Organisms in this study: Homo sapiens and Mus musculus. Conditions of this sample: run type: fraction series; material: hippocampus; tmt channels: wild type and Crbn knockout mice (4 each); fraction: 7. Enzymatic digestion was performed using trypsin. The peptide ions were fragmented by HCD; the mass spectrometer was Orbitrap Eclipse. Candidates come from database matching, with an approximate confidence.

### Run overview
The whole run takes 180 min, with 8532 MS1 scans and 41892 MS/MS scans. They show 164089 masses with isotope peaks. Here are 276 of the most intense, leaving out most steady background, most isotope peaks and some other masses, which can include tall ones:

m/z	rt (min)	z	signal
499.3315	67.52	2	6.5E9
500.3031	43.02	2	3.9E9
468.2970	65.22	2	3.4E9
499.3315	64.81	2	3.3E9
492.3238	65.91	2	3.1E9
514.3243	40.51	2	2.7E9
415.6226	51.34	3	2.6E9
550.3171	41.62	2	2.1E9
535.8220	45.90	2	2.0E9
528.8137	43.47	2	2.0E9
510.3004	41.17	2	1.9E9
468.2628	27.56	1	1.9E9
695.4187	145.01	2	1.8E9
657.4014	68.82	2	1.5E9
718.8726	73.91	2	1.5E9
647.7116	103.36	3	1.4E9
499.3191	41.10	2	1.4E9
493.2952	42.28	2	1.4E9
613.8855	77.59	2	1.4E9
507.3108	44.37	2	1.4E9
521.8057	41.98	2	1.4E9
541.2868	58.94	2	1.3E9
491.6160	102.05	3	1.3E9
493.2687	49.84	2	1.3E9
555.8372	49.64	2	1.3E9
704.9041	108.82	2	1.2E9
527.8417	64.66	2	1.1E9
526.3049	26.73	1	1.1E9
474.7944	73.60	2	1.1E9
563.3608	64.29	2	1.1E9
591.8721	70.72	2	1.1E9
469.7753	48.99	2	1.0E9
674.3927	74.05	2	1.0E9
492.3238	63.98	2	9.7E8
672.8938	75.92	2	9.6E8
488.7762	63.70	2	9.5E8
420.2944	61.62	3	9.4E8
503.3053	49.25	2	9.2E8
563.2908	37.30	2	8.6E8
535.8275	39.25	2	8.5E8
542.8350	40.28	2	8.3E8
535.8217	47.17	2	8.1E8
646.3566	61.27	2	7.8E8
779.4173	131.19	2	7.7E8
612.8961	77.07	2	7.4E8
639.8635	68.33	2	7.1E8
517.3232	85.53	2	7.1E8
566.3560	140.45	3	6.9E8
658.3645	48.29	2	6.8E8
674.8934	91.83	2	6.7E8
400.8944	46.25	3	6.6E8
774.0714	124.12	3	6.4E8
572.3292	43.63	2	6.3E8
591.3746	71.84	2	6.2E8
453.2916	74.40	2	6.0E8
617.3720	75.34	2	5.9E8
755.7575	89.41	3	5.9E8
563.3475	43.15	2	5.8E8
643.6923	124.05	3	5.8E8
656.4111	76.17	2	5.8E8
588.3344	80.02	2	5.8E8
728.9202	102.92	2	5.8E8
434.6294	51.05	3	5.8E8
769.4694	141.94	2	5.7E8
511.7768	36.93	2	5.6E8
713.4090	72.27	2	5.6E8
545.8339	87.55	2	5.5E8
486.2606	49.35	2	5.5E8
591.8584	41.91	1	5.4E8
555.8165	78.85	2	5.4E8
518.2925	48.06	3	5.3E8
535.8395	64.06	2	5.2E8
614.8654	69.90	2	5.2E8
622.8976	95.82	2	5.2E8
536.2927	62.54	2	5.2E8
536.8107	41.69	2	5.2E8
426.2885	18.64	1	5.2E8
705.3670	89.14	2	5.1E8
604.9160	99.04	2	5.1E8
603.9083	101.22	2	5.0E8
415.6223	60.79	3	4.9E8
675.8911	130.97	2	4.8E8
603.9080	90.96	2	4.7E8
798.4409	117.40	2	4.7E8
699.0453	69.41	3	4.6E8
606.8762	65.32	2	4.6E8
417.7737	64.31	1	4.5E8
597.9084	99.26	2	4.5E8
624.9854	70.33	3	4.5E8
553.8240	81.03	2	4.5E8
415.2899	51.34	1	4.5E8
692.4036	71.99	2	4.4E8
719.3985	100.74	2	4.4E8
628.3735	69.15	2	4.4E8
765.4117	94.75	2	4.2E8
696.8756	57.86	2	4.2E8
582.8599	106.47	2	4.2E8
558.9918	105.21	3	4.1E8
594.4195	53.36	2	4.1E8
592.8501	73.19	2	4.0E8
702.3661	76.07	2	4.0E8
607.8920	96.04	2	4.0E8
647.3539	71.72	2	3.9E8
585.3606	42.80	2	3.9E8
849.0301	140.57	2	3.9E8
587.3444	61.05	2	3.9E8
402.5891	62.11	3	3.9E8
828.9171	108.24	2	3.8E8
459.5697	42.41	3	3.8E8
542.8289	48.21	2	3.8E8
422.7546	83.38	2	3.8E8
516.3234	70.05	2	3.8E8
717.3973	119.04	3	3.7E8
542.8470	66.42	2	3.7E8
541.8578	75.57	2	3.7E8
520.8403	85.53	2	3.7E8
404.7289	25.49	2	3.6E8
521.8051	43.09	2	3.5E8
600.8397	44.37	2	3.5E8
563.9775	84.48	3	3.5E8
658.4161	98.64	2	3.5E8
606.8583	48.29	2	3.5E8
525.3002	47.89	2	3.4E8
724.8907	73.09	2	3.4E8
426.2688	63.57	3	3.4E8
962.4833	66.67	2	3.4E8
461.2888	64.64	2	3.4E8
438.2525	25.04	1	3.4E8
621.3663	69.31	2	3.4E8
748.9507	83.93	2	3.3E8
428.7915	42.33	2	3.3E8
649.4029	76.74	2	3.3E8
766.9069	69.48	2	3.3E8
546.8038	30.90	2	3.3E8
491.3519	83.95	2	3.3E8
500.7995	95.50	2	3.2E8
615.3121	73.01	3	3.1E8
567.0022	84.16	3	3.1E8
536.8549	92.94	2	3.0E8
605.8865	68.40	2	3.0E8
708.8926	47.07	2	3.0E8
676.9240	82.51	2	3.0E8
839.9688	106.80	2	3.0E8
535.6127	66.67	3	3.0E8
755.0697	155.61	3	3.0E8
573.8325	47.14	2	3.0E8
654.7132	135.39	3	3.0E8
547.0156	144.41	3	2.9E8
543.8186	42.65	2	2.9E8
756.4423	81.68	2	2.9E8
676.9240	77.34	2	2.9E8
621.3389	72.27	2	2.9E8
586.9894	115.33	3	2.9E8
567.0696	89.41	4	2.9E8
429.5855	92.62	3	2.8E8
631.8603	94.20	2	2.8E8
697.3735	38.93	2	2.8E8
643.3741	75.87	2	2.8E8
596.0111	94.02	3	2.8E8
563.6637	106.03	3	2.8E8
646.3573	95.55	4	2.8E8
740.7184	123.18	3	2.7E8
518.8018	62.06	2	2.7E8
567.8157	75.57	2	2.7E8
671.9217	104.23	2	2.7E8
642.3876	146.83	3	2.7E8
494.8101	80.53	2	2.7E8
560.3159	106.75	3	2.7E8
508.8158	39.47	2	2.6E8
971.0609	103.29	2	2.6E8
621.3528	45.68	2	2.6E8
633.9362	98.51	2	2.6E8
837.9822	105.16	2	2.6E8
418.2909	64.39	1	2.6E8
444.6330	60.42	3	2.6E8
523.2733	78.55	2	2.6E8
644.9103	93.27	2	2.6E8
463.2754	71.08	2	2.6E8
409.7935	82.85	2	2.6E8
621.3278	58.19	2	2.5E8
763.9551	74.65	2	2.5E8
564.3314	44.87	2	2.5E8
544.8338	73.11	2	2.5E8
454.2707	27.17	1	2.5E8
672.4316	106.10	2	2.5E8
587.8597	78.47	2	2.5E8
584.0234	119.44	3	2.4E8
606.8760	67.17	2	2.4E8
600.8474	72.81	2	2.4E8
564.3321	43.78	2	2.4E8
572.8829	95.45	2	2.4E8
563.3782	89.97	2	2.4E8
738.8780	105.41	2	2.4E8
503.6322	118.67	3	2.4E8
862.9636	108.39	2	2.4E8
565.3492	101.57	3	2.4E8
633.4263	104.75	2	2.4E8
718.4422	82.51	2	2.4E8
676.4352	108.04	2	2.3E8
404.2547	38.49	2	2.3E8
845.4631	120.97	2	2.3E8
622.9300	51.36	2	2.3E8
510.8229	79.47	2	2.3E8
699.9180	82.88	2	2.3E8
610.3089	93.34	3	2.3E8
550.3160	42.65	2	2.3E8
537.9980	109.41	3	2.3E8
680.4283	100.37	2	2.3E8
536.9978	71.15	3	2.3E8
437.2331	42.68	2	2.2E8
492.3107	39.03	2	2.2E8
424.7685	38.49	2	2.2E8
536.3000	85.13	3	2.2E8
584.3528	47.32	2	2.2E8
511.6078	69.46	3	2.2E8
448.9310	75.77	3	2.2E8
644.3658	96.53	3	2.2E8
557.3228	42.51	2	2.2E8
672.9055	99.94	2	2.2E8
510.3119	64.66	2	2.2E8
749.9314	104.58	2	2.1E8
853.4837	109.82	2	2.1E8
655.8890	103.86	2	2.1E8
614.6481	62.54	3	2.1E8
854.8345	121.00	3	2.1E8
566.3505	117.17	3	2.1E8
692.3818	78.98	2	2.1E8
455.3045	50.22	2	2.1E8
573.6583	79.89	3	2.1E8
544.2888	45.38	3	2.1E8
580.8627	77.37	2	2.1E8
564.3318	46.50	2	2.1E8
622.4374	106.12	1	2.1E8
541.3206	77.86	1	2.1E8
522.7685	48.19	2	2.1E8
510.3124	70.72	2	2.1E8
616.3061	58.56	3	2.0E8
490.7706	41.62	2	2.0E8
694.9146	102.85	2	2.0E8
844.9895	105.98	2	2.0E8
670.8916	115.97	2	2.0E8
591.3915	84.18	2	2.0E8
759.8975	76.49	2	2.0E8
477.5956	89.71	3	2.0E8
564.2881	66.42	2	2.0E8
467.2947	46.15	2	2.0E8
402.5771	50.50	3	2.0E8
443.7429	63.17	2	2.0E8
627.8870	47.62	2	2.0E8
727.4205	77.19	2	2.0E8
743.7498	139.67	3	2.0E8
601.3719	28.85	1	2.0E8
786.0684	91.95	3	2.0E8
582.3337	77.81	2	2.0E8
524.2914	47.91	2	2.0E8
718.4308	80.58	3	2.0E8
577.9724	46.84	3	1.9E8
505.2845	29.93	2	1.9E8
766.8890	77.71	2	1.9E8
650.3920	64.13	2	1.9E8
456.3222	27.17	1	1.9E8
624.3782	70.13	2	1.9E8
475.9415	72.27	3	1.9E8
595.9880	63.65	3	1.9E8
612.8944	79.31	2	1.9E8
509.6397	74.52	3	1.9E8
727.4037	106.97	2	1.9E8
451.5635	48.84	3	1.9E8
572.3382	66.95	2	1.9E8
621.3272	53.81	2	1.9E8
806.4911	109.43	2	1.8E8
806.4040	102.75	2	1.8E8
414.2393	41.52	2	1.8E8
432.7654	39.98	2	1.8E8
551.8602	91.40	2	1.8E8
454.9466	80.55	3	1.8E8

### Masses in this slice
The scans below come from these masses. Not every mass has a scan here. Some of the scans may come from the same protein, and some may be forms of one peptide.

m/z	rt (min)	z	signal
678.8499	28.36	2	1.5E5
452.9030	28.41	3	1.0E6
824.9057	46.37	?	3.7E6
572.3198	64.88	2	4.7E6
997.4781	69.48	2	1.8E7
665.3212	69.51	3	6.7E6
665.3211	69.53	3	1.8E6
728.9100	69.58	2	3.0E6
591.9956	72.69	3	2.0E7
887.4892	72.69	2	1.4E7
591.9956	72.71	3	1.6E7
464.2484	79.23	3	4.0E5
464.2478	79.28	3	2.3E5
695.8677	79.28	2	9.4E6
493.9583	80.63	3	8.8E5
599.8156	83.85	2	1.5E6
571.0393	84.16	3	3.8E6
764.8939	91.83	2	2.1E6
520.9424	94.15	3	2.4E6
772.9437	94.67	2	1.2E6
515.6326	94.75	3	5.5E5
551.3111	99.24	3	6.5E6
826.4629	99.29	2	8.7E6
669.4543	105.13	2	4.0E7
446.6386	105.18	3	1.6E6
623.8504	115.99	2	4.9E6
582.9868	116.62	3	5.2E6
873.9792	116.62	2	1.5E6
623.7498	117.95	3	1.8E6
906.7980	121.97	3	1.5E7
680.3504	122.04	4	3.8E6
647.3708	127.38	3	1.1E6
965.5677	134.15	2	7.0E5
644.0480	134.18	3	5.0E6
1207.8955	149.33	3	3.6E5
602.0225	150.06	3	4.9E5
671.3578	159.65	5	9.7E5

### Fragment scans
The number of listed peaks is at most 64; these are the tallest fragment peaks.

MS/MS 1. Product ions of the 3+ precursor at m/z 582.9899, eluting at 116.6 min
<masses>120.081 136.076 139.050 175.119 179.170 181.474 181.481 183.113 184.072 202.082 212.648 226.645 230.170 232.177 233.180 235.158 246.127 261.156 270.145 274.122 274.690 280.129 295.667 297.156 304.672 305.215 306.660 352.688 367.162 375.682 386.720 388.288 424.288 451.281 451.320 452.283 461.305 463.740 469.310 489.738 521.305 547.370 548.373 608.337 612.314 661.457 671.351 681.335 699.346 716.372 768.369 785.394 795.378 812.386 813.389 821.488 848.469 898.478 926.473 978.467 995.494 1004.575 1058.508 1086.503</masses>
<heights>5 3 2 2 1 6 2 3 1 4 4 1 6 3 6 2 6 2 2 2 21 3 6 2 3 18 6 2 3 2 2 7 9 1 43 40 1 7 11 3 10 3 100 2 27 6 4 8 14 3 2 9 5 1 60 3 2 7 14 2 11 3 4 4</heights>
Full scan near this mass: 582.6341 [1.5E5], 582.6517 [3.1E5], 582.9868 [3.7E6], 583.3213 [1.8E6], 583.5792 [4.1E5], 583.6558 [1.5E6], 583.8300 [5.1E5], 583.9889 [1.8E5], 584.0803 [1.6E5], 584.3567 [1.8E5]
Ranked matches:
- (tmtpro)-FC(cam)SNLC(cam)LPK(tmtpro) (confidence 0.99)
Marked peaks:
* 451.320 = y1
* 548.373 = y2
* 274.690 = y2^2+
* 661.457 = y3
* 821.488 = y4
* 452.283 = b1
* 612.314 = b2
* 699.346 = b3
* 813.389 = b4
* 926.473 = b5
* 1086.503 = b6
* 681.335 = b3-H2O
* 795.378 = b4-H2O
* 424.288 = a1
* 671.351 = a3
* 785.394 = a4
* 898.478 = a5
* 1058.508 = a6
* 184.072 = SN-H2O internal
* 202.082 = SN internal
* 246.127 = LC(cam)-CO internal
* 274.122 = LC(cam) internal
* 120.081 = imm(F)
* 305.215 = whole tag

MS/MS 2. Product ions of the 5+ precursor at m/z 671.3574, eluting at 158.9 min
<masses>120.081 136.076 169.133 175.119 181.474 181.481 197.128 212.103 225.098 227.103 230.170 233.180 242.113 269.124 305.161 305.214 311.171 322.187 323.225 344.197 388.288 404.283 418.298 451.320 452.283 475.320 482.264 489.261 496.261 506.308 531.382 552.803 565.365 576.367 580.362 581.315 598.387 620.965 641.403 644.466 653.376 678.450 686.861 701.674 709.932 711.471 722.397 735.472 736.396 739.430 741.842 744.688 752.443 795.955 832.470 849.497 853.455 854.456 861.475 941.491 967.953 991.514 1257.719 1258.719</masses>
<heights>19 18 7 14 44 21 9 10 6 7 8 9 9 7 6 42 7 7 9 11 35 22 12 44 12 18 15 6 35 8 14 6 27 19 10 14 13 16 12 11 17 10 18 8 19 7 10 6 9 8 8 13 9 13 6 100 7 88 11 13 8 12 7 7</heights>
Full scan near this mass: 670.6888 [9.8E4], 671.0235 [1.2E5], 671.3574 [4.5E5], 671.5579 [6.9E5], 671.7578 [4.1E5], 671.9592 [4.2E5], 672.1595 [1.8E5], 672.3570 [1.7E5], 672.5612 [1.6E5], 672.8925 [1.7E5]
Ranked matches:
- (tmtpro)-VATYDHIGPNVC(cam)MGDHK(tmtpro)PVFLAFR (confidence 0.99)
Marked peaks:
* 175.119 = y1
* 322.187 = y2
* 506.308 = y4
* 653.376 = y5
* 752.443 = y6
* 849.497 = y7
* 641.403 = y8^2+
* 709.932 = y9^2+
* 795.955 = y11^2+
* 861.475 = y12^2+
* 941.491 = y13^2+
* 404.283 = b1
* 475.320 = b2
* 576.367 = b3
* 739.430 = b4
* 854.456 = b5
* 991.514 = b6
* 496.261 = b6^2+
* 552.803 = b7^2+
* 581.315 = b8^2+
* 686.861 = b10^2+
* 736.396 = b11^2+
* 967.953 = b15^2+
* 305.161 = y2-NH3
* 832.470 = y7-NH3
* 169.133 = PV-CO internal
* 197.128 = PV internal
* 212.103 = PN internal
* 269.124 = GPN internal
* 311.171 = PNV internal
* 344.197 = PVF internal
* 120.081 = imm(F)
* 136.076 = imm(Y)
* 305.214 = whole tag

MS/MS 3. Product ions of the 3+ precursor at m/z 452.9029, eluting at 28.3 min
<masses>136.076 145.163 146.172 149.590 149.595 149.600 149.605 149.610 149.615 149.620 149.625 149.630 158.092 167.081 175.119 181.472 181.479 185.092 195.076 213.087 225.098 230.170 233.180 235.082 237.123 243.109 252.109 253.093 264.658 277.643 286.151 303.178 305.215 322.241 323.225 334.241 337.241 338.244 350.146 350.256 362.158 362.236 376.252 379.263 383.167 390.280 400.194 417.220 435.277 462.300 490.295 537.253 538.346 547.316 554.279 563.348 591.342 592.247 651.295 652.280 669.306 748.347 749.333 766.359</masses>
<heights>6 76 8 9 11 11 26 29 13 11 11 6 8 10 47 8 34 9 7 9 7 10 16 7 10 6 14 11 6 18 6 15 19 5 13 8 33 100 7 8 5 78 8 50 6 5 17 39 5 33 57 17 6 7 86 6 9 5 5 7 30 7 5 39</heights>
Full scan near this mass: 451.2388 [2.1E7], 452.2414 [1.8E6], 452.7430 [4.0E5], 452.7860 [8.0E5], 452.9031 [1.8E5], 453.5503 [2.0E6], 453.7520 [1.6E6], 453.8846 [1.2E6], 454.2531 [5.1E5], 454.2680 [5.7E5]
Ranked matches:
- (tmtpro)-GQTPN(deam)HNQR (confidence 0.99)
Marked peaks:
* 175.119 = y1
* 303.178 = y2
* 417.220 = y3
* 554.279 = y4
* 277.643 = y4^2+
* 669.306 = y5
* 766.359 = y6
* 362.236 = b1
* 490.295 = b2
* 591.342 = b3
* 158.092 = y1-NH3
* 286.151 = y2-NH3
* 400.194 = y3-NH3
* 537.253 = y4-NH3
* 652.280 = y5-NH3
* 749.333 = y6-NH3
* 334.241 = a1
* 462.300 = a2
* 563.348 = a3
* 185.092 = PN(deam)-CO internal
* 213.087 = PN(deam) internal
* 225.098 = N(deam)H-CO internal
* 243.109 = NQ internal
* 252.109 = HN internal
* 253.093 = N(deam)H internal
* 350.146 = PN(deam)H internal
* 592.247 = PN(deam)HNQ internal
* 305.215 = whole tag

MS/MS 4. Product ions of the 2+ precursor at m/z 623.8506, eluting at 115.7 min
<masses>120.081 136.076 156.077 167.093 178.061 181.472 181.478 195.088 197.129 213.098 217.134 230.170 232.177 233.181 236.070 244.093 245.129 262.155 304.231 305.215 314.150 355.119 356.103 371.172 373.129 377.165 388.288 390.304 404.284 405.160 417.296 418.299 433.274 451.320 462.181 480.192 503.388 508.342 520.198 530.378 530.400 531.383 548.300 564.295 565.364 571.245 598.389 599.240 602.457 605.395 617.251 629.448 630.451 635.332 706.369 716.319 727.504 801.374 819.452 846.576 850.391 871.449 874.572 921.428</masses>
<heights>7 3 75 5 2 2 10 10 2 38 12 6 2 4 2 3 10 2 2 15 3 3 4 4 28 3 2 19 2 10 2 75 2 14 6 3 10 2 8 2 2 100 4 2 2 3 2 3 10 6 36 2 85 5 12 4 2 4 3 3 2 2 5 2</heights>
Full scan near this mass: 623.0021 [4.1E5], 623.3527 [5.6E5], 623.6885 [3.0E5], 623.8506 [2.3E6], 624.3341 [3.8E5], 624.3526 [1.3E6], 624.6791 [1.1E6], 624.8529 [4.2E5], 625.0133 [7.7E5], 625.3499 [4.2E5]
Ranked matches:
- (tmtpro)-LIVPFC(cam)GH (confidence 0.99)
Marked peaks:
* 156.077 = y1
* 213.098 = y2
* 373.129 = y3
* 520.198 = y4
* 617.251 = y5
* 716.319 = y6
* 418.299 = b1
* 531.383 = b2
* 630.451 = b3
* 727.504 = b4
* 874.572 = b5
* 195.088 = y2-H2O
* 355.119 = y3-H2O
* 390.304 = a1
* 503.388 = a2
* 602.457 = a3
* 846.576 = a5
* 197.129 = VP internal
* 217.134 = PF-CO internal
* 245.129 = PF internal
* 405.160 = PFC(cam) internal
* 462.181 = PFC(cam)G internal
* 120.081 = imm(F)
* 305.215 = whole tag

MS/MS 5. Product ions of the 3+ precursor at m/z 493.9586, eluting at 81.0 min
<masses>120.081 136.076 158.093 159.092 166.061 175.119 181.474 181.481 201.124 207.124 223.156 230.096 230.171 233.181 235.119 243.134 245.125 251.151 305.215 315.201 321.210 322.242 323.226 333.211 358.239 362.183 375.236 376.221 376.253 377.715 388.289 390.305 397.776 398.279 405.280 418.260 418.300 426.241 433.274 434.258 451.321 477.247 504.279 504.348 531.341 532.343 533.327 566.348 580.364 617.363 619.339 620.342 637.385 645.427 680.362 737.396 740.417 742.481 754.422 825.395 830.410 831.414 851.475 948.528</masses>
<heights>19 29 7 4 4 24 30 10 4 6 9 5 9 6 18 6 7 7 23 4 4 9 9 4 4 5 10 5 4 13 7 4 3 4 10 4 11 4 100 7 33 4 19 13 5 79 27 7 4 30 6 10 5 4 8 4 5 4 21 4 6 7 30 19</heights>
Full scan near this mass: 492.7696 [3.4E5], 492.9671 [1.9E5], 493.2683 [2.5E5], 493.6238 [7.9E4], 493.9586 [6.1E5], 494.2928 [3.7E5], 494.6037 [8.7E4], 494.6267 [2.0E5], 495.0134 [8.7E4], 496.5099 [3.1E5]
Ranked matches:
- (tmtpro)-QVPPHIELSR (confidence 0.99)
Marked peaks:
* 175.119 = y1
* 375.236 = y3
* 504.279 = y4
* 617.363 = y5
* 754.422 = y6
* 377.715 = y6^2+
* 851.475 = y7
* 426.241 = y7^2+
* 948.528 = y8
* 433.274 = b1
* 532.343 = b2
* 158.093 = y1-NH3
* 245.125 = y2-NH3
* 737.396 = y6-NH3
* 405.280 = a1
* 504.348 = a2
* 201.124 = LS internal
* 207.124 = PH-CO internal
* 223.156 = HI-CO internal
* 235.119 = PH internal
* 243.134 = IE internal
* 251.151 = HI internal
* 477.247 = PHIE internal
* 305.215 = whole tag

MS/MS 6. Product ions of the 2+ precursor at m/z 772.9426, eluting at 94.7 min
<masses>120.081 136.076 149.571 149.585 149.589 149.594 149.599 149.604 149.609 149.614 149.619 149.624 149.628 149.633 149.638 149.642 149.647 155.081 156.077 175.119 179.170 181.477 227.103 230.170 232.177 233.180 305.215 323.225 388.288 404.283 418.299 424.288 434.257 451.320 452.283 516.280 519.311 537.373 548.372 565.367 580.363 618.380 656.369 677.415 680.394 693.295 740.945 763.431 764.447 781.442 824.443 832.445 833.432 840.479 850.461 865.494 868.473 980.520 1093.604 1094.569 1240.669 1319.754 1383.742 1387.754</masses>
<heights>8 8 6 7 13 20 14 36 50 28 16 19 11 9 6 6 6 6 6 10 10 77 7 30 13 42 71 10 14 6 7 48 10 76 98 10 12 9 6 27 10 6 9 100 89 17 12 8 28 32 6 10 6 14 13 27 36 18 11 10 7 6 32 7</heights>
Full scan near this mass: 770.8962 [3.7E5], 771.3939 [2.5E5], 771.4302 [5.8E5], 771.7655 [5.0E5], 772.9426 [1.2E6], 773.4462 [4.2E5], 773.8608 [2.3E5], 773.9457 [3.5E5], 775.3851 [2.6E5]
Ranked matches:
- (tmtpro)-FIDTSPEK(tmtpro) (confidence 0.99)
Marked peaks:
* 451.320 = y1
* 580.363 = y2
* 677.415 = y3
* 764.447 = y4
* 865.494 = y5
* 980.520 = y6
* 1093.604 = y7
* 452.283 = b1
* 565.367 = b2
* 680.394 = b3
* 781.442 = b4
* 868.473 = b5
* 1094.569 = b7
* 763.431 = b4-H2O
* 850.461 = b5-H2O
* 424.288 = a1
* 537.373 = a2
* 840.479 = a5
* 227.103 = PE internal
* 120.081 = imm(F)
* 305.215 = whole tag

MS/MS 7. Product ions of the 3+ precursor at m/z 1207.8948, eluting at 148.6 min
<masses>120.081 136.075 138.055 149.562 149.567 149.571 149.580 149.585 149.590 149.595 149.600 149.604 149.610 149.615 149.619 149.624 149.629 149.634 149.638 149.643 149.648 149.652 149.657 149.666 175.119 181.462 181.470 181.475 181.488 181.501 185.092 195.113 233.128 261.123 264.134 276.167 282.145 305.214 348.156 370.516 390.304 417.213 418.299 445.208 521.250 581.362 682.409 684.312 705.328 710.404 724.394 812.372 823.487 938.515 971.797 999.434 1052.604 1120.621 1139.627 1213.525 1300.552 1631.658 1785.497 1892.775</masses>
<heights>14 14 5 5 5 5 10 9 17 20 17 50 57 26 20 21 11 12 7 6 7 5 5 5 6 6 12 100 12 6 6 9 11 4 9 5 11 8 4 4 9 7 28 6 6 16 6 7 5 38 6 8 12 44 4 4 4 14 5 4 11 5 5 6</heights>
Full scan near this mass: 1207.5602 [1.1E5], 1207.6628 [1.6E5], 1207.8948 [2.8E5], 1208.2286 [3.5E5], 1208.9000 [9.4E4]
Ranked matches:
- (tmtpro)-LYELDISFPPSYPYSEDSSQGEQYMNTR selected as M+1 (confidence 0.90)
Marked peaks:
* 175.119 = y1
* 276.167 = y2
* 521.250 = y4
* 684.312 = y5
* 812.372 = y6
* 1213.525 = y10
* 1300.552 = y11
* 1631.658 = y14
* 418.299 = b1
* 581.362 = b2
* 710.404 = b3
* 823.487 = b4
* 938.515 = b5
* 1120.621 = b7-H2O
* 390.304 = a1
* 682.409 = a3
* 264.134 = PPS-H2O internal
* 282.145 = PPS internal
* 348.156 = PSY internal
* 445.208 = PPSY internal
* 705.328 = PPSYPY internal
* 120.081 = imm(F)
* 136.075 = imm(Y)
* 305.214 = whole tag

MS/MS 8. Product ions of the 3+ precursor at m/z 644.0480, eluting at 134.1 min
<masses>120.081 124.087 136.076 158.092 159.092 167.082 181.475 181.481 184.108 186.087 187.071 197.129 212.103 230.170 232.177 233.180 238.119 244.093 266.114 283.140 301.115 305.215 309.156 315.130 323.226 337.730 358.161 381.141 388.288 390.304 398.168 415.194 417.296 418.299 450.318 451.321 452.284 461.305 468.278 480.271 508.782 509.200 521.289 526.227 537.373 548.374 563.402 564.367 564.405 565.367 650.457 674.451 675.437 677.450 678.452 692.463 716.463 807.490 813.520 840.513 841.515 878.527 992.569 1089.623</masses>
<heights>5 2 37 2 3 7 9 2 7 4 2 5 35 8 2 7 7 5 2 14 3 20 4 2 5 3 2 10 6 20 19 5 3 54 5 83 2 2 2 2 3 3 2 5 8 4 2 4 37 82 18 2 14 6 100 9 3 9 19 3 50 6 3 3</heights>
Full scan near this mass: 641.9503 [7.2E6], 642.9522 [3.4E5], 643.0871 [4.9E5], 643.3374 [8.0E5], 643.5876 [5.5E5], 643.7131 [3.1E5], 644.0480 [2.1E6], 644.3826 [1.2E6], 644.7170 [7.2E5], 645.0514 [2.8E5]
Ranked matches:
- (tmtpro)-IFLYPNADQLK(tmtpro) (confidence 0.99)
Marked peaks:
* 451.321 = y1
* 564.405 = y2
* 692.463 = y3
* 807.490 = y4
* 878.527 = y5
* 992.569 = y6
* 1089.623 = y7
* 418.299 = b1
* 565.367 = b2
* 678.452 = b3
* 841.515 = b4
* 674.451 = y3-H2O
* 675.437 = y3-NH3
* 390.304 = a1
* 537.373 = a2
* 650.457 = a3
* 813.520 = a4
* 158.092 = NA-CO internal
* 184.108 = PN-CO internal
* 186.087 = NA internal
* 187.071 = AD internal
* 212.103 = PN internal
* 244.093 = DQ internal
* 283.140 = PNA internal
* 301.115 = NAD internal
* 315.130 = ADQ internal
* 398.168 = PNAD internal
* 526.227 = PNADQ internal
* 120.081 = imm(F)
* 136.076 = imm(Y)
* 305.215 = whole tag

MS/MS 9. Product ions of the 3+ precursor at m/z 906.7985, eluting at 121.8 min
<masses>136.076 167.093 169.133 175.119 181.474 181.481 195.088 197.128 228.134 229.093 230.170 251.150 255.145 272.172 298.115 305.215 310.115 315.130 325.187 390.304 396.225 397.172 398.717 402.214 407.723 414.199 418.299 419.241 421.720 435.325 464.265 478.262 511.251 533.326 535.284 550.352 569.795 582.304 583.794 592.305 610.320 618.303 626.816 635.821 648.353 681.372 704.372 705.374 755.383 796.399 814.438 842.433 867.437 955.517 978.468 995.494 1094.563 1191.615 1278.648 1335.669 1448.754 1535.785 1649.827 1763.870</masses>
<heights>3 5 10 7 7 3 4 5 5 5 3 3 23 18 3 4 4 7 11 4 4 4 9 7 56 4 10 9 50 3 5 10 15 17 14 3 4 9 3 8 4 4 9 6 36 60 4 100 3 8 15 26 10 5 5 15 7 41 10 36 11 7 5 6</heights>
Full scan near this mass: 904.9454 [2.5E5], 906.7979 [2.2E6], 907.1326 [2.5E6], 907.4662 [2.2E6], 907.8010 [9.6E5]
Ranked matches:
- (tmtpro)-LDDGHLNNSLGSPVQADVYFPR (confidence 0.99)
Marked peaks:
* 175.119 = y1
* 272.172 = y2
* 419.241 = y3
* 582.304 = y4
* 681.372 = y5
* 796.399 = y6
* 867.437 = y7
* 995.494 = y8
* 1094.563 = y9
* 1191.615 = y10
* 1278.648 = y11
* 1335.669 = y12
* 1448.754 = y13
* 1535.785 = y14
* 1649.827 = y15
* 1763.870 = y16
* 418.299 = b1
* 533.326 = b2
* 648.353 = b3
* 705.374 = b4
* 842.433 = b5
* 421.720 = b5^2+
* 955.517 = b6
* 478.262 = b6^2+
* 535.284 = b7^2+
* 592.305 = b8^2+
* 635.821 = b9^2+
* 255.145 = y2-NH3
* 402.214 = y3-NH3
* 978.468 = y8-NH3
* 583.794 = b8-NH3^2+
* 626.816 = b9-H2O^2+
* 755.383 = b12-H2O^2+
* 390.304 = a1
* 814.438 = a5
* 167.093 = GH-CO internal
* 169.133 = PV-CO internal
* 195.088 = GH internal
* 197.128 = PV internal
* 228.134 = LN internal
* 229.093 = NN internal
* 251.150 = HL internal
* 310.115 = DGH internal
* 315.130 = QAD internal
* 325.187 = PVQ internal
* 396.225 = PVQA internal
* 414.199 = VQAD internal
* 511.251 = PVQAD internal
* 610.320 = PVQADV internal
* 136.076 = imm(Y)
* 305.215 = whole tag

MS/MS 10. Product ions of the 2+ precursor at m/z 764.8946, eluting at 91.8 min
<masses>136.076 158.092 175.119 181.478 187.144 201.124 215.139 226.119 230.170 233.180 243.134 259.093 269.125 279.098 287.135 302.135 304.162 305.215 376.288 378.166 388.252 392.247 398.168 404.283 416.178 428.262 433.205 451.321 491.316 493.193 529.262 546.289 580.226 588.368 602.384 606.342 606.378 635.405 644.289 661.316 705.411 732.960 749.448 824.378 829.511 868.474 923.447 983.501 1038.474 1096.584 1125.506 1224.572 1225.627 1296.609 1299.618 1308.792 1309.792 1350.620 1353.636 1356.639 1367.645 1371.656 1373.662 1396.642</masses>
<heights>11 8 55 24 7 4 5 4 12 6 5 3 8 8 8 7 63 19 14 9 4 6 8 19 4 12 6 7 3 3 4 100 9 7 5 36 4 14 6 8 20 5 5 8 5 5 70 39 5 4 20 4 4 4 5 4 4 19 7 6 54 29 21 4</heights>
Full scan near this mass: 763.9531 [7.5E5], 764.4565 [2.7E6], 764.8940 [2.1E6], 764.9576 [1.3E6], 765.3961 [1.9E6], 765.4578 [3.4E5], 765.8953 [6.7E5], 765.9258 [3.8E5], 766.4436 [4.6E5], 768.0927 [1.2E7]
Ranked matches:
- (tmtpro)-VSDVYDIEER (confidence 0.99)
Marked peaks:
* 175.119 = y1
* 304.162 = y2
* 433.205 = y3
* 546.289 = y4
* 661.316 = y5
* 824.378 = y6
* 923.447 = y7
* 1038.474 = y8
* 1125.506 = y9
* 404.283 = b1
* 491.316 = b2
* 606.342 = b3
* 705.411 = b4
* 868.474 = b5
* 983.501 = b6
* 1096.584 = b7
* 1225.627 = b8
* 158.092 = y1-NH3
* 287.135 = y2-NH3
* 416.178 = y3-NH3
* 529.262 = y4-NH3
* 644.289 = y5-NH3
* 376.288 = a1
* 215.139 = IE-CO internal
* 243.134 = IE internal
* 259.093 = EE internal
* 279.098 = YD internal
* 302.135 = SDV internal
* 378.166 = DVY internal
* 493.193 = DVYD internal
* 136.076 = imm(Y)
* 305.215 = whole tag

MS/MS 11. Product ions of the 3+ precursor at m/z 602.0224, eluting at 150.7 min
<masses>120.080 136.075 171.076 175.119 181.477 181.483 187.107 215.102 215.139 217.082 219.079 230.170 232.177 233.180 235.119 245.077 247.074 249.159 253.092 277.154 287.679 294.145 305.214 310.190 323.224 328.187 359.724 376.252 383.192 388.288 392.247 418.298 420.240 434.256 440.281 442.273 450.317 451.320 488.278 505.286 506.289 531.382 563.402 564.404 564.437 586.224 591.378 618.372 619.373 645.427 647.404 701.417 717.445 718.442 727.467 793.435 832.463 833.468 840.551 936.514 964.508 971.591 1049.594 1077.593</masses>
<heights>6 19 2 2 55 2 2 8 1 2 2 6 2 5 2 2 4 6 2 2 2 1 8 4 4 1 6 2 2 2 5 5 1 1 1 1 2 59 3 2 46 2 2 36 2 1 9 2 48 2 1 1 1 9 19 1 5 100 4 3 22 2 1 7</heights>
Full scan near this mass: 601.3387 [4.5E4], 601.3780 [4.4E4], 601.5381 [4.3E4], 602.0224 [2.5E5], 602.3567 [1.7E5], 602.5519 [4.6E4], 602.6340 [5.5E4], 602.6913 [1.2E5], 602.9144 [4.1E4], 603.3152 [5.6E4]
Ranked matches:
- (tmtpro)-SNIVDMLYLK(tmtpro) (confidence 0.99)
Marked peaks:
* 451.320 = y1
* 564.404 = y2
* 727.467 = y3
* 840.551 = y4
* 971.591 = y5
* 392.247 = b1
* 506.289 = b2
* 619.373 = b3
* 718.442 = b4
* 833.468 = b5
* 964.508 = b6
* 1077.593 = b7
* 488.278 = b2-H2O
* 701.417 = b4-NH3
* 591.378 = a3
* 936.514 = a6
* 1049.594 = a7
* 187.107 = VD-CO internal
* 215.102 = VD internal
* 219.079 = DM-CO internal
* 247.074 = DM internal
* 249.159 = LY-CO internal
* 277.154 = LY internal
* 328.187 = IVD internal
* 136.075 = imm(Y)
* 305.214 = whole tag

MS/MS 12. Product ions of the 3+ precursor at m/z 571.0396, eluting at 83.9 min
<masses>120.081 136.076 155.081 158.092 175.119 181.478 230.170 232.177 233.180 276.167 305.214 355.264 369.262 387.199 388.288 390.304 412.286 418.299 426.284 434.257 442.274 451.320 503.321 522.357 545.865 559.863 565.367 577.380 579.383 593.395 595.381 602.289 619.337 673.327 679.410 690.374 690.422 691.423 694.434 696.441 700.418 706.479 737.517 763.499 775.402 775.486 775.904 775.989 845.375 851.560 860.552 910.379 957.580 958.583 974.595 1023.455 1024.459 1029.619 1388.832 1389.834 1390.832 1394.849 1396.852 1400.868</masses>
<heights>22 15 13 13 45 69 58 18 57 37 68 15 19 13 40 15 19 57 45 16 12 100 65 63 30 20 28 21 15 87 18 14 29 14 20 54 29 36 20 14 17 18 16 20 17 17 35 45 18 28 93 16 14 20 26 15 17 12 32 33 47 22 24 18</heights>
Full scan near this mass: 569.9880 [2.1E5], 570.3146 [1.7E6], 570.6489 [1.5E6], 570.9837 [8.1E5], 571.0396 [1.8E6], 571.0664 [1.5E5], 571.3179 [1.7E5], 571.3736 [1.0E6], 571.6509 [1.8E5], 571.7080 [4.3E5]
Ranked matches:
- (tmtpro)-K(tmtpro)NPGIAAK(tmtpro) (confidence 0.99)
Marked peaks:
* 451.320 = y1
* 522.357 = y2
* 593.395 = y3
* 706.479 = y4
* 763.499 = y5
* 860.552 = y6
* 974.595 = y7
* 737.517 = b1
* 369.262 = b1^2+
* 851.560 = b2
* 426.284 = b2^2+
* 503.321 = b4^2+
* 559.863 = b5^2+
* 595.381 = b6^2+
* 565.367 = prec-NH3^3+
* 305.214 = whole tag

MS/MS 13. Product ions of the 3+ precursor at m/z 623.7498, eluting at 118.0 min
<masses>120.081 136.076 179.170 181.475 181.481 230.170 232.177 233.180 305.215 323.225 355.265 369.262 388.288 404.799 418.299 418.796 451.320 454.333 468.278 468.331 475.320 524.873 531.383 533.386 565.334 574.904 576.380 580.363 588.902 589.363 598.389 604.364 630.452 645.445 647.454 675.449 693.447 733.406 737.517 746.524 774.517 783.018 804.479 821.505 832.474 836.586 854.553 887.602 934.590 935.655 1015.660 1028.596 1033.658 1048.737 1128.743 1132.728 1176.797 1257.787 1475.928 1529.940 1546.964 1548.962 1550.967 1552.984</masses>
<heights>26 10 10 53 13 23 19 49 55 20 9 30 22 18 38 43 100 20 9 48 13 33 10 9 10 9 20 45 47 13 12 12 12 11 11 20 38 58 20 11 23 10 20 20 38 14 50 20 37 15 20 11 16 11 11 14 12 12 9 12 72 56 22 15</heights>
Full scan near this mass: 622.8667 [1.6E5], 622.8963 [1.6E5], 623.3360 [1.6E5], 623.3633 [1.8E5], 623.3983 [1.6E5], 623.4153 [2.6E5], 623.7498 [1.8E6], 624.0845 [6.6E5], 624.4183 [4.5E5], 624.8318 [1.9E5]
Ranked matches:
- (tmtpro)-K(tmtpro)VVLQLEK(tmtpro) (confidence 0.99)
Marked peaks:
* 451.320 = y1
* 580.363 = y2
* 693.447 = y3
* 821.505 = y4
* 934.590 = y5
* 1033.658 = y6
* 1132.728 = y7
* 737.517 = b1
* 369.262 = b1^2+
* 836.586 = b2
* 418.796 = b2^2+
* 935.655 = b3
* 468.331 = b3^2+
* 1048.737 = b4
* 524.873 = b4^2+
* 1176.797 = b5
* 588.902 = b5^2+
* 645.445 = b6^2+
* 804.479 = y4-NH3
* 305.215 = whole tag

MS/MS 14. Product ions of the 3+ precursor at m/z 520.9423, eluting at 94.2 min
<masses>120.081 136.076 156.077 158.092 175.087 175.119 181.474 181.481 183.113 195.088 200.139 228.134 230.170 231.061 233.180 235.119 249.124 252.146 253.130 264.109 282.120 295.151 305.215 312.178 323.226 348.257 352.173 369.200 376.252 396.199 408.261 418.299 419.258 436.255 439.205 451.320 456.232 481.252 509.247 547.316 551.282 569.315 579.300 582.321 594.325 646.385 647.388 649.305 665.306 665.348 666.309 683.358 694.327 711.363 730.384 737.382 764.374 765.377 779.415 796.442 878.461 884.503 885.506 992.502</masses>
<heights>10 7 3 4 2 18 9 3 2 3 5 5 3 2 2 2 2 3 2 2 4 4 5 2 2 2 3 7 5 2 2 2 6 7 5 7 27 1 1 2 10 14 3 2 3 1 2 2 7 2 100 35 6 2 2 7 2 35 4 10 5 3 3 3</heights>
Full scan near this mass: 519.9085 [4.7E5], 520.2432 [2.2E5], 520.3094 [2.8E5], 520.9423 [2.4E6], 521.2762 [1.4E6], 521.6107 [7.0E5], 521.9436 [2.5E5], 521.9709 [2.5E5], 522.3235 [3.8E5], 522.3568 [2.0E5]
Ranked matches:
- (tmtpro)-MDDVINISGHR (confidence 0.99)
Marked peaks:
* 175.119 = y1
* 312.178 = y2
* 369.200 = y3
* 456.232 = y4
* 569.315 = y5
* 683.358 = y6
* 796.442 = y7
* 436.255 = b1
* 551.282 = b2
* 666.309 = b3
* 765.377 = b4
* 878.461 = b5
* 992.502 = b6
* 158.092 = y1-NH3
* 295.151 = y2-NH3
* 352.173 = y3-NH3
* 439.205 = y4-NH3
* 665.348 = y6-H2O
* 779.415 = y7-NH3
* 408.261 = a1
* 737.382 = a4
* 195.088 = GH internal
* 200.139 = IN-CO internal
* 228.134 = IN internal
* 231.061 = DD internal
* 264.109 = SGH-H2O internal
* 282.120 = SGH internal
* 305.215 = whole tag

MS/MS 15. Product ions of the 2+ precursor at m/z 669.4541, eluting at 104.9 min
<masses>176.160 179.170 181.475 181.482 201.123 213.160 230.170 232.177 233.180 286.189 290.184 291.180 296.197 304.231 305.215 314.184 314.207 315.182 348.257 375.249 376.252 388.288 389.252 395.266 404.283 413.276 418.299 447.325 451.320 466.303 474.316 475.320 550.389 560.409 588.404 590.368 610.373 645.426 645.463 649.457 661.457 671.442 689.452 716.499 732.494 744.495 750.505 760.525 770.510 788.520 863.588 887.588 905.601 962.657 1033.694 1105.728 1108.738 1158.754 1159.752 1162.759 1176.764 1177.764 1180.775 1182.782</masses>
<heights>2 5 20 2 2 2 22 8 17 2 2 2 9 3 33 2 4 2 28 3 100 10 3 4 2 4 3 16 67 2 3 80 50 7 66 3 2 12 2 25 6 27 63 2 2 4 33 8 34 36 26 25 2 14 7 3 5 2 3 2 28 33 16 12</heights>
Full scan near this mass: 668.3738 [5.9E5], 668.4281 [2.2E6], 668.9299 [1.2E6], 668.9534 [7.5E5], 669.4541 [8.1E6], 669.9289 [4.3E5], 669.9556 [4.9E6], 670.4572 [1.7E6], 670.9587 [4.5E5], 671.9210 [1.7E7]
Ranked matches:
- (tmtpro)-AVLTVVK(tmtpro) (confidence 0.99)
Marked peaks:
* 451.320 = y1
* 550.389 = y2
* 649.457 = y3
* 750.505 = y4
* 863.588 = y5
* 962.657 = y6
* 376.252 = b1
* 475.320 = b2
* 588.404 = b3
* 689.452 = b4
* 788.520 = b5
* 887.588 = b6
* 732.494 = y4-H2O
* 671.442 = b4-H2O
* 770.510 = b5-H2O
* 348.257 = a1
* 447.325 = a2
* 560.409 = a3
* 661.457 = a4
* 760.525 = a5
* 201.123 = TV internal
* 213.160 = VL internal
* 296.197 = VLT-H2O internal
* 314.207 = VLT internal
* 413.276 = VLTV internal
* 305.215 = whole tag

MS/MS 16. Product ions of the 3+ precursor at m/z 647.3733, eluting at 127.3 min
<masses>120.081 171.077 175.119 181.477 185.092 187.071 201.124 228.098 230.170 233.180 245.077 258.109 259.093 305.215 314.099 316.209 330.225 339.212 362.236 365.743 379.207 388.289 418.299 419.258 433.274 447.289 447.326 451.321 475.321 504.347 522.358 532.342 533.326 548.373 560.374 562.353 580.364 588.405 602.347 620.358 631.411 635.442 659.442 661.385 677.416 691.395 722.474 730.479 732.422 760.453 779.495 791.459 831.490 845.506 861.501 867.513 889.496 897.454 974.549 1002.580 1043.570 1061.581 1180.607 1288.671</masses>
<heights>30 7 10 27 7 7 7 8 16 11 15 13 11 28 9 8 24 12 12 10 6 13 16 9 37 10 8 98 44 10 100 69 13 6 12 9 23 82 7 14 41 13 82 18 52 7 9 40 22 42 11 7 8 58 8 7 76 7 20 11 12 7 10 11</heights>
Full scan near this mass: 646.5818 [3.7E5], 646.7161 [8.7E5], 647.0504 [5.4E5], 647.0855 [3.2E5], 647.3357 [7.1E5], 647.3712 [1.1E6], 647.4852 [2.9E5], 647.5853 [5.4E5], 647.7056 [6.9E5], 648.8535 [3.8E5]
Ranked matches:
- (tmtpro)-QVVEEIFNPEK(tmtpro) (confidence 0.99)
Marked peaks:
* 451.321 = y1
* 580.364 = y2
* 677.416 = y3
* 339.212 = y3^2+
* 791.459 = y4
* 433.274 = b1
* 532.342 = b2
* 631.411 = b3
* 760.453 = b4
* 889.496 = b5
* 1002.580 = b6
* 562.353 = y2-H2O
* 504.347 = a2
* 861.501 = a5
* 120.081 = imm(F)
* 305.215 = whole tag
Probably co-isolated: (tmtpro)-GILAADESTGSIAK(tmtpro) (3+), giving b2 475.321, y2 522.358, b3 588.405, y3 635.442, b4 659.442, y4 722.474, b5 730.479, y5 779.495, b6 845.506, b7 974.549, b8 1061.581

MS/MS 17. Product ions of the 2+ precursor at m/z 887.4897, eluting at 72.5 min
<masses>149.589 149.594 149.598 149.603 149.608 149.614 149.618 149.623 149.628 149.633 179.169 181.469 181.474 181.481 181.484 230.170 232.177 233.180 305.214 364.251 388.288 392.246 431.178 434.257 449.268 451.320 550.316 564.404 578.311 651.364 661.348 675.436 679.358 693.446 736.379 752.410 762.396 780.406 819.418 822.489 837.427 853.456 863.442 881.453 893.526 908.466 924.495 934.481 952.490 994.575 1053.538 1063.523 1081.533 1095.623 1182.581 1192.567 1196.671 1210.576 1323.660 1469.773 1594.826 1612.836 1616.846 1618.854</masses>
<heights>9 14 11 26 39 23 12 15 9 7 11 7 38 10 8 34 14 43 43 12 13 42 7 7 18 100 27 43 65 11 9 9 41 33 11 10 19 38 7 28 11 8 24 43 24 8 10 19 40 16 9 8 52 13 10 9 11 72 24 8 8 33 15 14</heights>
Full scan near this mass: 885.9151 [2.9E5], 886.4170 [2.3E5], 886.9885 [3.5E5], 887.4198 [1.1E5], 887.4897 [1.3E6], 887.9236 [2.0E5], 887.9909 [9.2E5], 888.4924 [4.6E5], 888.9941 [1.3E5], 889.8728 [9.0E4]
Ranked matches:
- (tmtpro)-SGETTTAEEIK(tmtpro) (confidence 0.99)
Marked peaks:
* 451.320 = y1
* 564.404 = y2
* 693.446 = y3
* 822.489 = y4
* 893.526 = y5
* 994.575 = y6
* 1095.623 = y7
* 1196.671 = y8
* 392.246 = b1
* 449.268 = b2
* 578.311 = b3
* 679.358 = b4
* 780.406 = b5
* 881.453 = b6
* 952.490 = b7
* 1081.533 = b8
* 1210.576 = b9
* 1323.660 = b10
* 675.436 = y3-H2O
* 661.348 = b4-H2O
* 762.396 = b5-H2O
* 863.442 = b6-H2O
* 934.481 = b7-H2O
* 1063.523 = b8-H2O
* 1192.567 = b9-H2O
* 364.251 = a1
* 550.316 = a3
* 651.364 = a4
* 752.410 = a5
* 853.456 = a6
* 924.495 = a7
* 1053.538 = a8
* 1182.581 = a9
* 431.178 = TAEE internal
* 305.214 = whole tag

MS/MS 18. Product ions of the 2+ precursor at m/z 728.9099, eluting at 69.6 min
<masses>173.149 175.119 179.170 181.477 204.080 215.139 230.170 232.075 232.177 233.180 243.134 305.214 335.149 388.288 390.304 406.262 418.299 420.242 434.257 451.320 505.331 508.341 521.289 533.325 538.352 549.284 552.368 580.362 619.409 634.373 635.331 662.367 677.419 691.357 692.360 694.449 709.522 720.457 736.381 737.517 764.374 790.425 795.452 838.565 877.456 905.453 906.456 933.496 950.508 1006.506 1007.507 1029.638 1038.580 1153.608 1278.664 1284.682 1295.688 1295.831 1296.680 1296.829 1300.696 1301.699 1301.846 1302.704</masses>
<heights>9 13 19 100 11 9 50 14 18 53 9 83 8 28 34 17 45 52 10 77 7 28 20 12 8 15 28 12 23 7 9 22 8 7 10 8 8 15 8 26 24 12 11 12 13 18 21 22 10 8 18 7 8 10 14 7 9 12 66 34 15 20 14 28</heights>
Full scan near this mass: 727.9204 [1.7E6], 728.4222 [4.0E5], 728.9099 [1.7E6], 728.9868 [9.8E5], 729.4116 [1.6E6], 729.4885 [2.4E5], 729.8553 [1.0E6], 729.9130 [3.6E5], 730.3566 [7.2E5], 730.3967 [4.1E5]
Ranked matches:
- (tmtpro)-DLEQDTK(tmtpro) (confidence 0.95)
Marked peaks:
* 451.320 = y1
* 552.368 = y2
* 795.452 = y4
* 420.242 = b1
* 533.325 = b2
* 662.367 = b3
* 790.425 = b4
* 905.453 = b5
* 1006.506 = b6
* 505.331 = a2
* 634.373 = a3
* 877.456 = a5
* 305.214 = whole tag

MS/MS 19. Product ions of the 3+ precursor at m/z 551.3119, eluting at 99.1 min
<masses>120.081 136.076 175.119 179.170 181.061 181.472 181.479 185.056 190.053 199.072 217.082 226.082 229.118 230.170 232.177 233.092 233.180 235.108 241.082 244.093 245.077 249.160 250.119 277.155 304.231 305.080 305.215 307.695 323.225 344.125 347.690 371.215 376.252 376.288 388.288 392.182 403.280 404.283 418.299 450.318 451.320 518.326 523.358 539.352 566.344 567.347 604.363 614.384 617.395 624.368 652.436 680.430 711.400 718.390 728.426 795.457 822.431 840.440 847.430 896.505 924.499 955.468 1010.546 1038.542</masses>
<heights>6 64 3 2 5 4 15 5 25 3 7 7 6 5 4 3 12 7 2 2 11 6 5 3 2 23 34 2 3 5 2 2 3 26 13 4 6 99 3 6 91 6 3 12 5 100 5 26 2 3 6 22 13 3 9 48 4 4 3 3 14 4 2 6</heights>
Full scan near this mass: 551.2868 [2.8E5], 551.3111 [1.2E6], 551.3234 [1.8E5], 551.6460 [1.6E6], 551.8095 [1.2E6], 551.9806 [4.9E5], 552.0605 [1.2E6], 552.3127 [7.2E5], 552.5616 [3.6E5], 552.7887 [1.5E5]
Ranked matches:
- (tmtpro)-VYLDENYK(tmtpro) (confidence 0.99)
Marked peaks:
* 451.320 = y1
* 614.384 = y2
* 307.695 = y2^2+
* 728.426 = y3
* 404.283 = b1
* 567.347 = b2
* 680.430 = b3
* 795.457 = b4
* 924.499 = b5
* 1038.542 = b6
* 711.400 = y3-NH3
* 840.440 = y4-NH3
* 955.468 = y5-NH3
* 376.288 = a1
* 539.352 = a2
* 652.436 = a3
* 896.505 = a5
* 1010.546 = a6
* 217.082 = DE-CO internal
* 226.082 = EN-H2O internal
* 229.118 = LD internal
* 244.093 = EN internal
* 245.077 = DE internal
* 249.160 = YL-CO internal
* 277.155 = YL internal
* 392.182 = YLD internal
* 136.076 = imm(Y)
* 305.215 = whole tag

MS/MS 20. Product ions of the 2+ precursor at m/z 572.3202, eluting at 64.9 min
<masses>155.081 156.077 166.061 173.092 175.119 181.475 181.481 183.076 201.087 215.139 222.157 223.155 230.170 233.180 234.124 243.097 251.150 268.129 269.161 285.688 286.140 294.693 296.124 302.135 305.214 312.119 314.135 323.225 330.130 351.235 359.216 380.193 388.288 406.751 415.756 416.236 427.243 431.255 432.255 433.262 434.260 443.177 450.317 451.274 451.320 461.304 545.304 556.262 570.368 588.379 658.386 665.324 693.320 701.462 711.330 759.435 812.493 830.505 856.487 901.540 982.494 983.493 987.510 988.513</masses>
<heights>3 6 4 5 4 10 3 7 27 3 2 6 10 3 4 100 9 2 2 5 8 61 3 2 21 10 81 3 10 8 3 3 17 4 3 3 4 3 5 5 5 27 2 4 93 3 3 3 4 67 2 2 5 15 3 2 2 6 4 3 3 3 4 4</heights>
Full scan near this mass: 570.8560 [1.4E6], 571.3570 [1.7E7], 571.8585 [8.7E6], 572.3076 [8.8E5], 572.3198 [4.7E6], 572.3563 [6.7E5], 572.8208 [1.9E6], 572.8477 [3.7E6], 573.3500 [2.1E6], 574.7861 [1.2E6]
Ranked matches:
- (ac)-AEAELHK(tmtpro) (confidence 0.95)
Marked peaks:
* 451.320 = y1
* 588.379 = y2
* 701.462 = y3
* 830.505 = y4
* 415.756 = y4^2+
* 901.540 = y5
* 451.274 = y5^2+
* 243.097 = b2
* 314.135 = b3
* 443.177 = b4
* 556.262 = b5
* 693.320 = b6
* 570.368 = y2-H2O
* 812.493 = y4-H2O
* 406.751 = y4-H2O^2+
* 296.124 = b3-H2O
* 286.140 = a3
* 665.324 = a6
* 173.092 = EA-CO internal
* 183.076 = EA-H2O internal
* 201.087 = EA internal
* 223.155 = LH-CO internal
* 251.150 = LH internal
* 312.119 = EAE-H2O internal
* 330.130 = EAE internal
* 380.193 = ELH internal
* 305.214 = whole tag

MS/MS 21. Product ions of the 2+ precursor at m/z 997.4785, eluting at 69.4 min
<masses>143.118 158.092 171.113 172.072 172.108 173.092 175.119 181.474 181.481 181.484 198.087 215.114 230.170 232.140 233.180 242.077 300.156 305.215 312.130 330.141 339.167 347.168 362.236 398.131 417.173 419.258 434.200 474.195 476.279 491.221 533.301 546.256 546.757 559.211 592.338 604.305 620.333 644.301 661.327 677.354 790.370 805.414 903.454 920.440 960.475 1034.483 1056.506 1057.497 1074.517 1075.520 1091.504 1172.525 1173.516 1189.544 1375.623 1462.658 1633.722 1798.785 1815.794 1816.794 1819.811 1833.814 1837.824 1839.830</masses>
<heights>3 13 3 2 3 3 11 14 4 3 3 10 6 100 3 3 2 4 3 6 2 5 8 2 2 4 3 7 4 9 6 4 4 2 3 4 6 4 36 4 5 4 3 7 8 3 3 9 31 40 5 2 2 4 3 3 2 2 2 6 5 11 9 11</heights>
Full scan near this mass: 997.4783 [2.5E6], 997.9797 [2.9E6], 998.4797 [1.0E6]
Ranked matches:
- (tmtpro)-GGGGSGQDNGLEGLGSDGR (confidence 0.99)
Marked peaks:
* 175.119 = y1
* 232.140 = y2
* 347.168 = y3
* 434.200 = y4
* 491.221 = y5
* 604.305 = y6
* 661.327 = y7
* 790.370 = y8
* 903.454 = y9
* 960.475 = y10
* 1074.517 = y11
* 1189.544 = y12
* 362.236 = b1
* 419.258 = b2
* 476.279 = b3
* 533.301 = b4
* 620.333 = b5
* 677.354 = b6
* 805.414 = b7
* 920.440 = b8
* 1034.483 = b9
* 1091.504 = b10
* 158.092 = y1-NH3
* 215.114 = y2-NH3
* 330.141 = y3-NH3
* 417.173 = y4-NH3
* 474.195 = y5-NH3
* 644.301 = y7-NH3
* 1056.506 = y11-H2O
* 1057.497 = y11-NH3
* 1172.525 = y12-NH3
* 592.338 = a5
* 143.118 = GL-CO internal
* 171.113 = GL internal
* 172.072 = NG internal
* 300.156 = GLE internal
* 305.215 = whole tag
* 1075.520 = y11 13C

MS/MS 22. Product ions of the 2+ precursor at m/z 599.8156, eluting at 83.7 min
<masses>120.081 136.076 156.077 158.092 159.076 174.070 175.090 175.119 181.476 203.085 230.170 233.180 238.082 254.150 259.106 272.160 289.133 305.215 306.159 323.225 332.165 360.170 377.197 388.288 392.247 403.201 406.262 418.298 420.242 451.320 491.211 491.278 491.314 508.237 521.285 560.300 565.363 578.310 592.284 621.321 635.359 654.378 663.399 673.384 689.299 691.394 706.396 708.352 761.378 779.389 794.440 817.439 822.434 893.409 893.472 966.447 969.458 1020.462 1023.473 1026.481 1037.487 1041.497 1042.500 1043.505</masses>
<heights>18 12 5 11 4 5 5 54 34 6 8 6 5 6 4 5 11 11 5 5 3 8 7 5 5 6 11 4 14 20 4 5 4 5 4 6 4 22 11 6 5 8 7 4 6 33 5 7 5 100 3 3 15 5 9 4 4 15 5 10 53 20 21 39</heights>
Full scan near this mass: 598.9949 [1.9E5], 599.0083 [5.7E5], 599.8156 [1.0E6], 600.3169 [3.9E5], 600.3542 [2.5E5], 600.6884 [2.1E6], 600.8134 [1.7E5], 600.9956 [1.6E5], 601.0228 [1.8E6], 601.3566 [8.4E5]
Ranked matches:
- (tmtpro)-DASLMAMR (confidence 0.99)
Marked peaks:
* 175.119 = y1
* 306.159 = y2
* 377.197 = y3
* 508.237 = y4
* 621.321 = y5
* 708.352 = y6
* 779.389 = y7
* 420.242 = b1
* 491.278 = b2
* 578.310 = b3
* 691.394 = b4
* 822.434 = b5
* 893.472 = b6
* 158.092 = y1-NH3
* 289.133 = y2-NH3
* 360.170 = y3-NH3
* 491.211 = y4-NH3
* 761.378 = y7-H2O
* 560.300 = b3-H2O
* 673.384 = b4-H2O
* 392.247 = a1
* 663.399 = a4
* 794.440 = a5
* 159.076 = AS internal
* 175.090 = MA-CO internal
* 203.085 = MA internal
* 254.150 = ASL-H2O internal
* 272.160 = ASL internal
* 332.165 = SLM internal
* 403.201 = ASLM internal
* 305.215 = whole tag

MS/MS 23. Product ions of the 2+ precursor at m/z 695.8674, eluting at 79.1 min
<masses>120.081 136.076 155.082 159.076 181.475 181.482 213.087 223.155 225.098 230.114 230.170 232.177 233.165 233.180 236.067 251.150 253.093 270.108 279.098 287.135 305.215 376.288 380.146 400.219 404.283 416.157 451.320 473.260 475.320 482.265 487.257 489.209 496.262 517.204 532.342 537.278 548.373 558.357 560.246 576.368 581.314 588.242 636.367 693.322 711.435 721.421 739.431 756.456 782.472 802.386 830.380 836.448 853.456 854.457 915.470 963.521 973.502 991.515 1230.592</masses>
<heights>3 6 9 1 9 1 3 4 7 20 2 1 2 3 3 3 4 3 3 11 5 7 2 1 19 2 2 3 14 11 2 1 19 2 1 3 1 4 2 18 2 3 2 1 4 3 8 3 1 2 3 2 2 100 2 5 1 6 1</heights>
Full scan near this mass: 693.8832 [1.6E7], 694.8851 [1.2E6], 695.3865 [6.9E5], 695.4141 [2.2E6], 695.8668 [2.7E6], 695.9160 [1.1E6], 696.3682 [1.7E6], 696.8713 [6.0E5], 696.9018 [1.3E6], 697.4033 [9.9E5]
Compared with scan 2, the neutral mass is about 1962.03 Da lighter. Shared peaks include that scan's b1, b2, b3, b4, b5, b6, b6^2+ and b8^2+.
Ranked matches:
- (tmtpro)-VATYDHIGPN (confidence 0.99)
Marked peaks:
* 230.114 = y2
* 287.135 = y3
* 400.219 = y4
* 537.278 = y5
* 404.283 = b1
* 475.320 = b2
* 576.368 = b3
* 739.431 = b4
* 854.457 = b5
* 991.515 = b6
* 496.262 = b6^2+
* 581.314 = b8^2+
* 213.087 = y2-NH3
* 270.108 = y3-NH3
* 558.357 = b3-H2O
* 721.421 = b4-H2O
* 836.448 = b5-H2O
* 973.502 = b6-H2O
* 487.257 = b6-H2O^2+
* 376.288 = a1
* 548.373 = a3
* 711.435 = a4
* 963.521 = a6
* 155.082 = GP internal
* 223.155 = HI-CO internal
* 225.098 = DH-CO internal
* 251.150 = HI internal
* 253.093 = DH internal
* 279.098 = YD internal
* 380.146 = TYD internal
* 416.157 = YDH internal
* 517.204 = TYDH internal
* 136.076 = imm(Y)
* 305.215 = whole tag

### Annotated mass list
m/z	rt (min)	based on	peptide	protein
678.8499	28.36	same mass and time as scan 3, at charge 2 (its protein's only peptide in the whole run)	(tmtpro)-GQTPN(deam)HNQR	Smpd3 (rests on one peptide)
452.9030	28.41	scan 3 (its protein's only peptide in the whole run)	(tmtpro)-GQTPN(deam)HNQR	Smpd3 (rests on one peptide)
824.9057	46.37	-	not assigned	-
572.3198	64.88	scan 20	(ac)-AEAELHK(tmtpro)	Pakap (or a close relative)
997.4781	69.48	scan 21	(tmtpro)-GGGGSGQDNGLEGLGSDGR	Snrnp70
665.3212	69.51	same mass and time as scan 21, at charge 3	(tmtpro)-GGGGSGQDNGLEGLGSDGR	Snrnp70
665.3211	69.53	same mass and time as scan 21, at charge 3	(tmtpro)-GGGGSGQDNGLEGLGSDGR	Snrnp70
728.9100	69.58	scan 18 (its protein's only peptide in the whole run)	(tmtpro)-DLEQDTK(tmtpro)	Myo9a (rests on one peptide)
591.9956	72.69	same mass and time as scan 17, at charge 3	(tmtpro)-SGETTTAEEIK(tmtpro)	Acsf2
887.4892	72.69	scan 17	(tmtpro)-SGETTTAEEIK(tmtpro)	Acsf2
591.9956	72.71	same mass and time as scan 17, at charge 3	(tmtpro)-SGETTTAEEIK(tmtpro)	Acsf2
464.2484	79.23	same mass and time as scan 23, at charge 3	(tmtpro)-VATYDHIGPN	Inpp5a
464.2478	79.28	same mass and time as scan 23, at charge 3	(tmtpro)-VATYDHIGPN	Inpp5a
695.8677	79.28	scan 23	(tmtpro)-VATYDHIGPN	Inpp5a
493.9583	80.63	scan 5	(tmtpro)-QVPPHIELSR	Pakap
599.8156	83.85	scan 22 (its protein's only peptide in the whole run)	(tmtpro)-DASLMAMR	Katnal1 (or a close relative) (rests on one peptide)
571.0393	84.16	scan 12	(tmtpro)-K(tmtpro)NPGIAAK(tmtpro)	Pakap (or a close relative)
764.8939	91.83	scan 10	(tmtpro)-VSDVYDIEER	Mylk
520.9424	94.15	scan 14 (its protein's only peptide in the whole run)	(tmtpro)-MDDVINISGHR	Acss1 (rests on one peptide)
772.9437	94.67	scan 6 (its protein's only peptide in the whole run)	(tmtpro)-FIDTSPEK(tmtpro)	Ric3 (rests on one peptide)
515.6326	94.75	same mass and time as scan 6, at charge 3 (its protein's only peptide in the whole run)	(tmtpro)-FIDTSPEK(tmtpro)	Ric3 (rests on one peptide)
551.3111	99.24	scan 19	(tmtpro)-VYLDENYK(tmtpro)	Inpp5a
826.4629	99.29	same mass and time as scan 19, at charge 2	(tmtpro)-VYLDENYK(tmtpro)	Inpp5a
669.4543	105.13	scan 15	(tmtpro)-AVLTVVK(tmtpro)	Pakap (or a close relative)
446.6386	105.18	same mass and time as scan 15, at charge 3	(tmtpro)-AVLTVVK(tmtpro)	Pakap (or a close relative)
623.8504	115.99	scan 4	(tmtpro)-LIVPFC(cam)GH	Lgalsl
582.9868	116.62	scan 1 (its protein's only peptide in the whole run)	(tmtpro)-FC(cam)SNLC(cam)LPK(tmtpro)	Gtf2b (rests on one peptide)
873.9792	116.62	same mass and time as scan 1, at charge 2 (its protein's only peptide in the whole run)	(tmtpro)-FC(cam)SNLC(cam)LPK(tmtpro)	Gtf2b (rests on one peptide)
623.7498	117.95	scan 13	(tmtpro)-K(tmtpro)VVLQLEK(tmtpro)	Inpp5a
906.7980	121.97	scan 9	(tmtpro)-LDDGHLNNSLGSPVQADVYFPR	Lgalsl
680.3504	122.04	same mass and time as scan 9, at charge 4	(tmtpro)-LDDGHLNNSLGSPVQADVYFPR	Lgalsl
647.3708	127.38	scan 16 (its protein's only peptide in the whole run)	(tmtpro)-QVVEEIFNPEK(tmtpro)	Scfd2 (rests on one peptide)
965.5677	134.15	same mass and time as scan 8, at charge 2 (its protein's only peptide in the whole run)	(tmtpro)-IFLYPNADQLK(tmtpro)	Mipep (rests on one peptide)
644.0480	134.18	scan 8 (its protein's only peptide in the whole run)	(tmtpro)-IFLYPNADQLK(tmtpro)	Mipep (rests on one peptide)
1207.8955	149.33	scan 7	(tmtpro)-LYELDISFPPSYPYSEDSSQGEQYMNTR selected as M+1	Inpp5a
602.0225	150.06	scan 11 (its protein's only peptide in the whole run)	(tmtpro)-SNIVDMLYLK(tmtpro)	Cnnm3 (rests on one peptide)
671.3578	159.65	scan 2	(tmtpro)-VATYDHIGPNVC(cam)MGDHK(tmtpro)PVFLAFR	Inpp5a

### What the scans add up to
- Scans 2, 7, 13, 19 and 23: 5 peptides of Inositol polyphosphate-5-phosphatase A (Inpp5a, Q7TNC9). These scans cover residues 89-96, 276-283, 316-343 and 370-393 of its 412 residues.
- Scans 4 and 9: 2 peptides of Galectin-related protein (Lgalsl, Q8VED9). These scans cover residues 14-43 of its 172 residues.
- Scans 5, 12, 15 and 20: 4 peptides of PALM2-AKAP2 fusion protein (Pakap, O54931). These scans cover residues 2-8, 306-315, 429-436 and 659-665 of its 1089 residues. 3 of the peptides could also come from a close relative.